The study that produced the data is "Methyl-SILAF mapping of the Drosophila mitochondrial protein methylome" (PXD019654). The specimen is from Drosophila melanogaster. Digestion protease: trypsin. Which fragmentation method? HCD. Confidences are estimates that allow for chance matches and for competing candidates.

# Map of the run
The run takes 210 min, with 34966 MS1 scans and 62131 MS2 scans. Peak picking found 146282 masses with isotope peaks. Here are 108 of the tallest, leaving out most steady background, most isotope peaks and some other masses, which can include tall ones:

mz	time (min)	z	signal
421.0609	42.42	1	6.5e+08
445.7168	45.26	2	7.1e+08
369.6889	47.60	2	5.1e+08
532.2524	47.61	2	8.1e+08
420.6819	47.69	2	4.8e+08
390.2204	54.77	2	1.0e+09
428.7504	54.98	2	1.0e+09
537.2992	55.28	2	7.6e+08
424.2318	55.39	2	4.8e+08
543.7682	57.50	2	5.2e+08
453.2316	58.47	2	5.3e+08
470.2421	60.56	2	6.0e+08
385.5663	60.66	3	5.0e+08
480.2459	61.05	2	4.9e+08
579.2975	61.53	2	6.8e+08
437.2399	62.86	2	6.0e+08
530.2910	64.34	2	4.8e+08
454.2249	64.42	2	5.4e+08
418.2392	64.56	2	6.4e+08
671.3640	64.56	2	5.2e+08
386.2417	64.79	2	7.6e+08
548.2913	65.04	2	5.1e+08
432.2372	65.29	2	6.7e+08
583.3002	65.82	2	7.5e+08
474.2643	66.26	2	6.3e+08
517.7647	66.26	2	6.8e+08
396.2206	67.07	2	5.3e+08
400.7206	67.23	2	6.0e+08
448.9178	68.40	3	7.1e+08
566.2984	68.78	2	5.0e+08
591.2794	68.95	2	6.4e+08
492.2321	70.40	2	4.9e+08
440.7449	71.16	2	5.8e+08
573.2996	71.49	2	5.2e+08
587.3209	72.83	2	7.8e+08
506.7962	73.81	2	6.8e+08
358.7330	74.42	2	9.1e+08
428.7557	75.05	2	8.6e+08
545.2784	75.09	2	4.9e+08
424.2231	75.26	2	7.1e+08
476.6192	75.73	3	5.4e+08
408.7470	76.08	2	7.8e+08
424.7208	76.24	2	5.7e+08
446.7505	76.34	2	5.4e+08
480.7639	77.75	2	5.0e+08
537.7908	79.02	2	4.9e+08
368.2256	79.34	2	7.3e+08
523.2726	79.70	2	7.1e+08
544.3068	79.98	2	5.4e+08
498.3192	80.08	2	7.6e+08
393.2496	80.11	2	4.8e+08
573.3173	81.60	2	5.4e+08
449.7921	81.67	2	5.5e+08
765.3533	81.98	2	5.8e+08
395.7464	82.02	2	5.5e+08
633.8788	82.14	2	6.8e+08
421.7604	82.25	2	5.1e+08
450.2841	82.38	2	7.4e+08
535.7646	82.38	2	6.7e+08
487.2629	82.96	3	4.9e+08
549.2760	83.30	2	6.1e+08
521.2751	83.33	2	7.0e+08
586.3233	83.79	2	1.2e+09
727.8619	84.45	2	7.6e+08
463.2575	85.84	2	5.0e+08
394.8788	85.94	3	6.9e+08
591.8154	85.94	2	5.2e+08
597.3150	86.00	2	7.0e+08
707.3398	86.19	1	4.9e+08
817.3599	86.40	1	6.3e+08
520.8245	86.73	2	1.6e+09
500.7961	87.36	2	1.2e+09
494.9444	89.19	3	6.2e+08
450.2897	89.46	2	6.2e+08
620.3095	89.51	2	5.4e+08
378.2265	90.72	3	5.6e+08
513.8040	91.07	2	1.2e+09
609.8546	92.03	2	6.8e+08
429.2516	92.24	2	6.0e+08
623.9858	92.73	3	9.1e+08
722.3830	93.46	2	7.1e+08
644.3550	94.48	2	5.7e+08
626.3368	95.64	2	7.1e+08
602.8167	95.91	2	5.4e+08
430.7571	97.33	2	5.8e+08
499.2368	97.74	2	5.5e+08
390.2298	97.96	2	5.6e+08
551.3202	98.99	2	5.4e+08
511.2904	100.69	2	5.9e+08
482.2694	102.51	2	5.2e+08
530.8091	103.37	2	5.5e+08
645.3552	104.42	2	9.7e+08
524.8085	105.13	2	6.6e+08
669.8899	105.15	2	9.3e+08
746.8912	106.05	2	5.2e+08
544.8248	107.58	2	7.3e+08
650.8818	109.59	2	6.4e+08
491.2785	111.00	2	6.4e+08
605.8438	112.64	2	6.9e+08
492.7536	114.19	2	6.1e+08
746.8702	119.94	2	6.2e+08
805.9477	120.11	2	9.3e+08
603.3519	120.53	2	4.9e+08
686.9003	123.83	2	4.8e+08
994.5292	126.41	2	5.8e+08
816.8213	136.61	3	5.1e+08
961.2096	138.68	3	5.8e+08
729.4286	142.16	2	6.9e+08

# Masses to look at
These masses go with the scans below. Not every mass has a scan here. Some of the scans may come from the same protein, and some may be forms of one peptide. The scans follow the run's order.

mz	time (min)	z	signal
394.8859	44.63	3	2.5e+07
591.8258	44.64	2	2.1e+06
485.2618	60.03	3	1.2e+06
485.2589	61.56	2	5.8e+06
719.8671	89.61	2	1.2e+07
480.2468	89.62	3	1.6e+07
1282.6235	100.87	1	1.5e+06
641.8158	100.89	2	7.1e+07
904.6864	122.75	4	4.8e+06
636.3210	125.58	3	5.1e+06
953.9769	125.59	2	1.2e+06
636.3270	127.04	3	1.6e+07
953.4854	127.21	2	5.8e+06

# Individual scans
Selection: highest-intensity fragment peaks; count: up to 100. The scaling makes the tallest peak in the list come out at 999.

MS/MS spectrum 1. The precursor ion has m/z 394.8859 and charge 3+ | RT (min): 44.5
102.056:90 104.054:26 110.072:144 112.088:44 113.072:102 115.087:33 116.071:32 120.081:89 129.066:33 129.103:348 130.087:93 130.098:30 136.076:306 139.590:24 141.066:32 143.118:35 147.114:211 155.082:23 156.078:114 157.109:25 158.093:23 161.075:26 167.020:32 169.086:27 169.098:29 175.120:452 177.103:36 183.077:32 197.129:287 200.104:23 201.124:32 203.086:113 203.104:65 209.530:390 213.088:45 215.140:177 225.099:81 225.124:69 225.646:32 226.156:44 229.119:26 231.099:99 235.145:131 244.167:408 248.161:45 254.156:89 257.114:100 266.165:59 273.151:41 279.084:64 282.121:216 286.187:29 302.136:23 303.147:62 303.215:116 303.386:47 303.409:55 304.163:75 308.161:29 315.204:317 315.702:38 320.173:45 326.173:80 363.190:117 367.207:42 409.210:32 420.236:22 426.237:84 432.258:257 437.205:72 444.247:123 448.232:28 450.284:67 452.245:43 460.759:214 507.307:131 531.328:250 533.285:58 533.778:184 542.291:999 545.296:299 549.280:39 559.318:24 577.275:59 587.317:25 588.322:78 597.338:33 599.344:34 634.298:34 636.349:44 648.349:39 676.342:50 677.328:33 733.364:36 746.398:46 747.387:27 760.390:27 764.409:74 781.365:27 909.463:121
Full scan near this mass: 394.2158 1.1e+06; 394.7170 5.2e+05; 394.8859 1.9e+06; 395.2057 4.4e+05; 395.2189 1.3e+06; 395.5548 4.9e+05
Ion assignments: {"y1 +R": 175.120, "y2 +K": 303.215, "y3 +F": 450.284, "y3 2+": 225.646, "y4 +G": 507.307, "y4 2+": 254.156, "y5 +E": 636.349, "y6 +Q": 764.409, "y7 2+ +R": 460.759, "y8 2+ +Y": 542.291, "b5": 676.342, "b6 +G": 733.364, "y1-H2O": 157.109, "y1-NH3": 158.093, "y2-NH3": 286.187, "y6-H2O": 746.398, "y6-NH3": 747.387, "y7-NH3 2+": 452.245, "y8-H2O 2+": 533.285, "y8-NH3 2+": 533.778, "a2": 235.145, "a5": 648.349, "internal YRQ": 448.232, "internal YRQE": 577.275, "immonium E": 102.056, "immonium R-NH3": 112.088, "immonium F": 120.081, "immonium Y": 136.076}
Candidates, best first: {"VYRQEGFKR": "99%"}

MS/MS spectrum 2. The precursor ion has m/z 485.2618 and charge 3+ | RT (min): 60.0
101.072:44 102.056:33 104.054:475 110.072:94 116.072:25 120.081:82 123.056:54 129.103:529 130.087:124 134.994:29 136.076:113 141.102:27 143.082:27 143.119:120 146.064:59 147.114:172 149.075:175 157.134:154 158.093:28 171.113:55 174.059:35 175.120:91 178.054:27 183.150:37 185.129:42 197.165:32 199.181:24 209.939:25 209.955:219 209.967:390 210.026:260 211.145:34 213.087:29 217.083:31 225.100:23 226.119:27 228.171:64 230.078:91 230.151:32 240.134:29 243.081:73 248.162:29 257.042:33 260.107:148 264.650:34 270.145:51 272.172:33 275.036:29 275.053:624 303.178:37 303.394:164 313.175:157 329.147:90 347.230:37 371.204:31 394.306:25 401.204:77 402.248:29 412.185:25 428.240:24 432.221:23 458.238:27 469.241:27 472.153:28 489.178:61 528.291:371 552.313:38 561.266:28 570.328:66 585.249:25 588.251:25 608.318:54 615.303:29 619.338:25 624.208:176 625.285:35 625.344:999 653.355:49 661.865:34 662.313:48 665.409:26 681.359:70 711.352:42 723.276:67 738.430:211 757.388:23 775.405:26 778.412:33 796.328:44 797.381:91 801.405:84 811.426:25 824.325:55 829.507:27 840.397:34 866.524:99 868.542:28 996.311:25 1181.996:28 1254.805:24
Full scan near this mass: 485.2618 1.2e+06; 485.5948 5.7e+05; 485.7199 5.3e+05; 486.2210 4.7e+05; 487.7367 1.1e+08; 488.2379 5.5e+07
Ion assignments: {"y1 +R": 175.120, "y2 +Q": 303.178, "y4 +PQ": 528.291, "y4 2+": 264.650, "y5 +P": 625.344, "y5 2+": 313.175, "y6 +L": 738.430, "y7 +K": 866.524, "y11 2+": 661.865, "b2 +MQ": 260.107, "b4 +ND": 489.178, "b5 +V": 588.251, "y1-NH3": 158.093, "y5-NH3": 608.318, "y11-NH3 2+": 653.355, "b2-NH3": 243.081, "b4-NH3": 472.153, "internal NDV": 329.147, "immonium Q": 101.072, "immonium M": 104.054}
Candidates, best first: {"MQNDVKLPPQQR": "99%"}

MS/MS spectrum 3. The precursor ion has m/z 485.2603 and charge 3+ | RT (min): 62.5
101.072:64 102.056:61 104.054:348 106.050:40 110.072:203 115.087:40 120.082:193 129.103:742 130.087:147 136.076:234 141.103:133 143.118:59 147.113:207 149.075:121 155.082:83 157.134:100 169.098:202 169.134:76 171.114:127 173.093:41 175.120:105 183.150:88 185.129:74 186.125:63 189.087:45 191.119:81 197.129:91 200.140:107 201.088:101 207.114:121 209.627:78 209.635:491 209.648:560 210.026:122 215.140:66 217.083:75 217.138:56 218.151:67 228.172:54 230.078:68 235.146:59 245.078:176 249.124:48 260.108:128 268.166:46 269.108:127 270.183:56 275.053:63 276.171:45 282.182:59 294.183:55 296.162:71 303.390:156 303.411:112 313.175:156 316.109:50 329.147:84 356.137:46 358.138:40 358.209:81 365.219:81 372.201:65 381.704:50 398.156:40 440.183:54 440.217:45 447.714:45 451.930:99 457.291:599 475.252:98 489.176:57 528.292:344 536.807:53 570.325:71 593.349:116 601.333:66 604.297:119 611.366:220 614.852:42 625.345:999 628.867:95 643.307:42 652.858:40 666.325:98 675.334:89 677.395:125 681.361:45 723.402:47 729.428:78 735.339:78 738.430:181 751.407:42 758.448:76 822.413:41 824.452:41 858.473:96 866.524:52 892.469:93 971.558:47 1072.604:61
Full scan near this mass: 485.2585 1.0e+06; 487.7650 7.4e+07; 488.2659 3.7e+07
Same precursor as scan 2, but 2 min later. Recurring here: scan 2's b2, b4, y1, y4, y5, y5 2+, y6 and y7.
Ion assignments: {"y1 +R": 175.120, "y4 +PQQ": 528.292, "y5 +P": 625.345, "y5 2+": 313.175, "y6 +L": 738.430, "y7 +K": 866.524, "b2 +MQ": 260.108, "b4 +ND": 489.176, "y11-H2O 2+": 652.858, "b3-H2O": 356.137, "internal NDV": 329.147, "internal QND": 358.138, "immonium Q": 101.072, "immonium M": 104.054}
Candidates, best first: {"MQNDVKLPPQQR": "99%"}
Probably co-isolated: VPAITIEKDKPNK [z=3] - y1 147.113, b2 197.129, b3 268.166, y3 358.209, y5 601.333, y6 729.428, y7 858.473, y8 971.558, y9 1072.604

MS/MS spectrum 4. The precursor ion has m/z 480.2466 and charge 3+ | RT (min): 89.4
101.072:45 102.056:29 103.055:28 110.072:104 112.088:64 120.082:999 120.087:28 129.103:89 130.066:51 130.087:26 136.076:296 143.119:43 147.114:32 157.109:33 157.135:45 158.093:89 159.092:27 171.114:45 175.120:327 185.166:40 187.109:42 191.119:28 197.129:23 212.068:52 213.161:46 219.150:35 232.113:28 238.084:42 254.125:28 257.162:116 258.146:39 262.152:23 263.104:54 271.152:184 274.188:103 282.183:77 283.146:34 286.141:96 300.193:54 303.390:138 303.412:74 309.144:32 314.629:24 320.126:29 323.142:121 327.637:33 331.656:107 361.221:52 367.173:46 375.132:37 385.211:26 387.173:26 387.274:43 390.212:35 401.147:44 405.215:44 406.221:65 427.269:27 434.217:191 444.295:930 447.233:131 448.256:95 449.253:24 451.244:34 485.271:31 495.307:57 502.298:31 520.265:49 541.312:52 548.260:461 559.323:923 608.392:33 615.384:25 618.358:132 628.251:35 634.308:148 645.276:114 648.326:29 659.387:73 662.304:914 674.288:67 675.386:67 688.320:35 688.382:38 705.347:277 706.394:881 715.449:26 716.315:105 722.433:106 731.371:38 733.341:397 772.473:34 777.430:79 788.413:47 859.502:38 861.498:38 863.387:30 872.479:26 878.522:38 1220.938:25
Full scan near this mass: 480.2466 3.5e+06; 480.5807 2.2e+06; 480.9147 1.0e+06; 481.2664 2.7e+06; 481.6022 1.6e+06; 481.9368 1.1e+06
Ion assignments: {"y1 +R": 175.120, "y2 +V": 274.188, "y3 +L": 387.274, "y4 +G": 444.295, "y5 +D": 559.323, "y6 +F": 706.394, "y7 +A": 777.430, "b2 +RN": 271.152, "b3 +Y": 434.217, "b4 +N": 548.260, "b5 +N": 662.304, "b5 2+": 331.656, "b6 +A": 733.341, "b6 2+": 367.173, "y1-H2O": 157.109, "y1-NH3": 158.093, "y2-NH3": 257.162, "y4-NH3": 427.269, "y5-H2O": 541.312, "y6-H2O": 688.382, "b2-NH3": 254.125, "b5-NH3": 645.276, "b5-NH3 2+": 323.142, "b6-NH3": 716.315, "b7-NH3": 863.387, "a3": 406.221, "a4": 520.265, "a5": 634.308, "a6": 705.347, "internal GL-CO": 143.119, "internal GL": 171.114, "internal LV-CO": 185.166, "internal LV": 213.161, "internal FD": 263.104, "internal DGL": 286.141, "internal FDG": 320.126, "internal DGLV": 385.211, "immonium R-NH3": 112.088, "immonium F": 120.082, "immonium Y": 136.076}
Candidates, best first: {"RNYNNAFDGLVR": "99%"}

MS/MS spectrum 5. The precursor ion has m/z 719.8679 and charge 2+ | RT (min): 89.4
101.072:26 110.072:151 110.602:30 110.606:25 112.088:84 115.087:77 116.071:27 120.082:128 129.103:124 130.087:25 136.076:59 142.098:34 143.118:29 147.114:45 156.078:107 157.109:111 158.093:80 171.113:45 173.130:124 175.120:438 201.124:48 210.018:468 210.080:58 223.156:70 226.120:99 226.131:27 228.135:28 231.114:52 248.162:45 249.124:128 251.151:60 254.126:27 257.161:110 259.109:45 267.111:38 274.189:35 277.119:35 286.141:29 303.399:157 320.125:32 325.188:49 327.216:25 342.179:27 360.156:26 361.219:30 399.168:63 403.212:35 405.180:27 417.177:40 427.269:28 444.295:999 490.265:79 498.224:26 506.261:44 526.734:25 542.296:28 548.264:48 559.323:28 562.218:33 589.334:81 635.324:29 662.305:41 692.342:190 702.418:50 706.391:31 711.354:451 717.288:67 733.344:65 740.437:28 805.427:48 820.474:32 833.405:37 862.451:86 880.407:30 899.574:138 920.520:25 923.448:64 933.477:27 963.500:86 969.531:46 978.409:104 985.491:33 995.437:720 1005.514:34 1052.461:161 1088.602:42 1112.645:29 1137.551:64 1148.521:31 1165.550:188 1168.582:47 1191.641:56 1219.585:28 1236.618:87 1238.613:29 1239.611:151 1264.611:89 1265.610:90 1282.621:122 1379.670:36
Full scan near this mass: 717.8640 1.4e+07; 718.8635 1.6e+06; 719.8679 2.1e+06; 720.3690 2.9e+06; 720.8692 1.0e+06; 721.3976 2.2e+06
The same neutral mass as scan 4, in a different charge state and at about the same time. Recurring here: that scan's b4, b5, b6, y1, y2, y4, y5 and y6.
Ion assignments: {"y1 +R": 175.120, "y2 +V": 274.189, "y4 +GL": 444.295, "y5 +D": 559.323, "y6 +F": 706.391, "y9 +NNA": 1005.514, "y10 +Y": 1168.582, "y11 +N": 1282.621, "b4": 548.264, "b5 +N": 662.305, "b6 +A": 733.344, "b7 +F": 880.407, "b8 +D": 995.437, "b8 2+": 498.224, "b9 +G": 1052.461, "b9 2+": 526.734, "b10 +L": 1165.550, "b11 +V": 1264.611, "y1-H2O": 157.109, "y1-NH3": 158.093, "y2-NH3": 257.161, "y4-NH3": 427.269, "y5-NH3": 542.296, "y11-NH3": 1265.610, "b2-NH3": 254.126, "b8-NH3": 978.409, "b10-NH3": 1148.521, "a10": 1137.551, "a11": 1236.618, "parent-NH3 2+": 711.354, "internal GL-CO": 143.118, "internal GL": 171.113, "internal DGL": 286.141, "internal FDG": 320.125, "immonium R-NH3": 112.088, "immonium F": 120.082, "immonium Y": 136.076}
Candidates, best first: {"RNYNNAFDGLVR": "99%"}

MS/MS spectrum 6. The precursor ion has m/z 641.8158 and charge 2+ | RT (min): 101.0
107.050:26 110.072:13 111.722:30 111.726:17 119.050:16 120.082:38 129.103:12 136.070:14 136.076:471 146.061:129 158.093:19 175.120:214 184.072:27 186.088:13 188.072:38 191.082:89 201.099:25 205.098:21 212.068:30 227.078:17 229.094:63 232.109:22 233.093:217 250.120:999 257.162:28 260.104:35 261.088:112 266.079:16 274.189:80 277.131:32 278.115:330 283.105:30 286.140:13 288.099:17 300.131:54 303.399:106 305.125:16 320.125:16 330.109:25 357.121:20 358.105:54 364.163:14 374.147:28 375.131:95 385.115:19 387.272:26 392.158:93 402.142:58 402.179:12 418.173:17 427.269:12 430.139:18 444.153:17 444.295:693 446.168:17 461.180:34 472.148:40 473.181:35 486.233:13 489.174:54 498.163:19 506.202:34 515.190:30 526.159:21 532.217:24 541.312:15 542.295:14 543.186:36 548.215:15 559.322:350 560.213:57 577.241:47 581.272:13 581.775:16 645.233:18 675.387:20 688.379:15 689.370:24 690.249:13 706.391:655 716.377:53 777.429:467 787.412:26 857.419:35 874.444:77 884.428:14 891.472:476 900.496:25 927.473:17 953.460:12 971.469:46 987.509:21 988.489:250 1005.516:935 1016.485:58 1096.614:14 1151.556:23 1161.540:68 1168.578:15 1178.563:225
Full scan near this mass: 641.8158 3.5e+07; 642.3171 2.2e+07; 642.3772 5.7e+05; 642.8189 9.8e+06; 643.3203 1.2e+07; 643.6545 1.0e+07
Relative to scan 4, this peptide measures about 156.10 Da lighter. The peaks in common include scan 4's y1, y2, y3, y4, y5, y6 and y7. Moved by the same mass: scan 4's b3 to 278.115 (b2 here), b4 to 392.158 (b3 here), b5 to 506.202 (b4 here), b6 to 577.241 (b5 here).
Ion assignments: {"y1 +R": 175.120, "y2 +V": 274.189, "y3 +L": 387.272, "y4 +G": 444.295, "y5 +D": 559.322, "y6 +F": 706.391, "y7 +A": 777.429, "y8 +N": 891.472, "y9 +N": 1005.516, "y10 +Y": 1168.578, "b2 +NY": 278.115, "b3 +N": 392.158, "b4 +N": 506.202, "b5 +A": 577.241, "y1-NH3": 158.093, "y2-NH3": 257.162, "y4-NH3": 427.269, "y5-H2O": 541.312, "y5-NH3": 542.295, "y6-H2O": 688.379, "y6-NH3": 689.370, "y8-NH3": 874.444, "y9-H2O": 987.509, "y9-NH3": 988.489, "y10-NH3": 1151.556, "b2-H2O": 260.104, "b2-NH3": 261.088, "b3-H2O": 374.147, "b3-NH3": 375.131, "b4-NH3": 489.174, "b5-NH3": 560.213, "a2": 250.120, "a3": 364.163, "internal NA": 186.088, "internal NN-CO": 201.099, "internal NN": 229.094, "internal DGL": 286.140, "internal NNA": 300.131, "internal FDG": 320.125, "immonium F": 120.082, "immonium Y": 136.076}
Candidates, best first: {"NYNNAFDGLVR": "99%"}

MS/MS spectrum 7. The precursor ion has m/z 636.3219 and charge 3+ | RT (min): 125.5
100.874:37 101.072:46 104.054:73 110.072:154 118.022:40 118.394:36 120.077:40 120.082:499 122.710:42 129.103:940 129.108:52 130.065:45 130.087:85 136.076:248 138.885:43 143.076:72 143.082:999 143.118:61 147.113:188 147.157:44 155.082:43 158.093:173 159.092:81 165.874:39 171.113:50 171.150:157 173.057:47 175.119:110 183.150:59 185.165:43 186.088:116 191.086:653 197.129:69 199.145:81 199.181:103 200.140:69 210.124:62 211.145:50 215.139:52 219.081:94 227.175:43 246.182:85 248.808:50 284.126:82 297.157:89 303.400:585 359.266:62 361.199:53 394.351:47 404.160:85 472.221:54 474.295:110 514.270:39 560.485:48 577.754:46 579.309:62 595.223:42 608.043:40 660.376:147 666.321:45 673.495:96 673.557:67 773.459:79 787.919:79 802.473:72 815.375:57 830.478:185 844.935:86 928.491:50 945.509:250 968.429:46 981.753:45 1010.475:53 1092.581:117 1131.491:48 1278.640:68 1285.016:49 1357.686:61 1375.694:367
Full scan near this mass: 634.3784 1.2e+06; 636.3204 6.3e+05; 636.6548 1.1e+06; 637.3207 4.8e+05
Ion assignments: {"y1 +K": 147.113, "y2 +V": 246.182, "y3 +I": 359.266, "y4 +D": 474.295, "y5 +W": 660.376, "y6 +L": 773.459, "y7 +G": 830.478, "y8 +N[Deamidated]": 945.509, "y9 +F": 1092.581, "y11 +GE": 1278.640, "y12 +P": 1375.694, "y14 2+ +AK": 787.919, "y15 2+ +N": 844.935, "b2 +SM": 219.081, "b4 +NA": 404.160, "b8": 815.375, "y1-H2O": 129.103, "y1-NH3": 130.087, "y12-H2O": 1357.686, "a2": 191.086, "internal PGE": 284.126, "internal N[Deamidated]GLW": 472.221, "internal WDIV": 514.270, "immonium M": 104.054, "immonium F": 120.082, "immonium W": 159.092}
Candidates, best first: {"SMNAKPGEFN[Deamidated]GLWDIVK": "99%"}

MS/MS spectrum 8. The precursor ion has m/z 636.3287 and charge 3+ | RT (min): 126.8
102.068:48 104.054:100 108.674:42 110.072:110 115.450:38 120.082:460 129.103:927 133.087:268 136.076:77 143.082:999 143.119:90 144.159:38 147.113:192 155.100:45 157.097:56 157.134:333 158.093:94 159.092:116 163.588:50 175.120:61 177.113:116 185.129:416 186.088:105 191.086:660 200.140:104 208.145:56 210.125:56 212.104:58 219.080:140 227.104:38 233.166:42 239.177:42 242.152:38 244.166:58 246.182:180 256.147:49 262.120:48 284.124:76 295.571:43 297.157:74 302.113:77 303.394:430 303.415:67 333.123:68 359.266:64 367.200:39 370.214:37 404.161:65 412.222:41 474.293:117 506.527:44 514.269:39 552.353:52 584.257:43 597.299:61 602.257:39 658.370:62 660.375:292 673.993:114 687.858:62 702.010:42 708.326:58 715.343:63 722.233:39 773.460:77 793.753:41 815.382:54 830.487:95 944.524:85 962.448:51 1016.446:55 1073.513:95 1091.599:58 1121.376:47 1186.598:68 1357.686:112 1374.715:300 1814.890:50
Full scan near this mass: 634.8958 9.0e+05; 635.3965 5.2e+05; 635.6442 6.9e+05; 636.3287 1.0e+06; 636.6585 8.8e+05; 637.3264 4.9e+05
Ion assignments: {"y1 +K": 147.113, "y2 +V": 246.182, "y3 +I": 359.266, "y4 +D": 474.293, "y5 +W": 660.375, "y6 +L": 773.460, "y7 +G": 830.487, "y8 +N": 944.524, "y9 +F": 1091.599, "y12 +PGE": 1374.715, "y12 2+": 687.858, "b2 +SM": 219.080, "b3 +N": 333.123, "b4 +A": 404.161, "b8": 815.382, "b9 +F": 962.448, "y1-H2O": 129.103, "y12-NH3": 1357.686, "b13-NH3 2+": 708.326, "a2": 191.086, "internal PGE": 284.124, "internal KPGE": 412.222, "internal WDIV": 514.269, "internal PGEFNG": 602.257, "immonium M": 104.054, "immonium F": 120.082, "immonium W": 159.092}
Candidates, best first: {"SMNAKPGEFNGLWDIVK via the M+1 peak": "99%"}

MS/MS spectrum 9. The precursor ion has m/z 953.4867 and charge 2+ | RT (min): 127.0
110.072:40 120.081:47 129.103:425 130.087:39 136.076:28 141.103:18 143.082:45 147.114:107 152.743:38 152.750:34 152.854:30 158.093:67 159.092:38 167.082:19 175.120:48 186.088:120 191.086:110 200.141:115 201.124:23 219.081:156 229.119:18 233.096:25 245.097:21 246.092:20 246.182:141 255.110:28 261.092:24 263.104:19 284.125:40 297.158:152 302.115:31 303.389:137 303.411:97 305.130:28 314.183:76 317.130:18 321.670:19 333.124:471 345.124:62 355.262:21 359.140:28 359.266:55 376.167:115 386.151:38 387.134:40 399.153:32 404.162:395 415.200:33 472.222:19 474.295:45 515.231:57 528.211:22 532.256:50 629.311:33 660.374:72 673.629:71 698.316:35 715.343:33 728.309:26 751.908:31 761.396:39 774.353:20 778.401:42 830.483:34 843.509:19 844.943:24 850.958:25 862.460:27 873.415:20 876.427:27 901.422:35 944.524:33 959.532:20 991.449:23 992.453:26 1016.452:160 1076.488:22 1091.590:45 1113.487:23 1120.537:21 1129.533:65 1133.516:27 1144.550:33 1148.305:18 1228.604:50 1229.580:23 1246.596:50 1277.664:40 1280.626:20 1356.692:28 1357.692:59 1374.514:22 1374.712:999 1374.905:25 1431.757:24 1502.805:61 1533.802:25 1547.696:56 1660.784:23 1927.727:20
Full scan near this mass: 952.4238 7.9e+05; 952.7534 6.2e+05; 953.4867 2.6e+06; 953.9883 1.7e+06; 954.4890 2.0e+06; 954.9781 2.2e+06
Against scan 7, this peptide measures about 0.99 Da lighter. Shared peaks include that scan's b2, b4, y1, y2, y3, y4, y5 and y7. Moved by the same mass: scan 7's y8 to 944.524, y9 to 1091.590, y11 to 1277.664, y12 to 1374.712.
Ion assignments: {"y1 +K": 147.114, "y2 +V": 246.182, "y3 +I": 359.266, "y4 +D": 474.295, "y5 +W": 660.374, "y7 +GL": 830.483, "y8 +N": 944.524, "y9 +F": 1091.590, "y11 +GE": 1277.664, "y12 +P": 1374.712, "y13 +K": 1502.805, "y13 2+": 751.908, "b2 +SM": 219.081, "b3 +N": 333.124, "b4 +A": 404.162, "b5 +K": 532.256, "b6 +P": 629.311, "b10": 1076.488, "b11 +G": 1133.516, "b12 +L": 1246.596, "b14 +WD": 1547.696, "b14 2+": 774.353, "b15 +I": 1660.784, "y1-H2O": 129.103, "y1-NH3": 130.087, "y12-H2O": 1356.692, "y12-NH3": 1357.692, "b4-H2O": 386.151, "b4-NH3": 387.134, "b5-NH3": 515.231, "a2": 191.086, "a3": 305.130, "a4": 376.167, "internal NA-CO": 158.093, "internal NA": 186.088, "internal AK": 200.141, "internal DI-CO": 201.124, "internal DI": 229.119, "internal MN": 246.092, "internal PGE": 284.125, "internal WD": 302.115, "internal NAK": 314.183, "internal MNA": 317.130, "internal LWD": 415.200, "internal GLWD": 472.222, "immonium F": 120.081, "immonium W": 159.092}
Candidates, best first: {"SMNAKPGEFNGLWDIVK": "99%"}

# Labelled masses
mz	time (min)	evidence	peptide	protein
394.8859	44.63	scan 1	VYRQEGFKR	Dic1
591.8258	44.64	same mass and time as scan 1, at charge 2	VYRQEGFKR	Dic1
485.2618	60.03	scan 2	MQNDVKLPPQQR	Dic1
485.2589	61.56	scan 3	MQNDVKLPPQQR	Dic1
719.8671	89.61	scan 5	RNYNNAFDGLVR	Dic1
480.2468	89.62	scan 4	RNYNNAFDGLVR	Dic1
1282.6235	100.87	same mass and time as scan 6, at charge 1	NYNNAFDGLVR	Dic1
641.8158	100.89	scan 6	NYNNAFDGLVR	Dic1
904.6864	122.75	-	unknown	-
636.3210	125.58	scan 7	SMNAKPGEFN[Deamidated]GLWDIVK	Dic1
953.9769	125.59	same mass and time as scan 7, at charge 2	SMNAKPGEFN[Deamidated]GLWDIVK	Dic1
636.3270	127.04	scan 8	SMNAKPGEFNGLWDIVK via the M+1 peak	Dic1
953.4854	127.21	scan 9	SMNAKPGEFNGLWDIVK	Dic1

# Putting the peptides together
- Scans 1, 2, 3, 4, 5, 6, 7, 8 and 9: 5 peptides of BcDNA.GH02431 (Dic1, Q9Y166). These scans cover residues 121-153 and 221-237 of its 280 residues.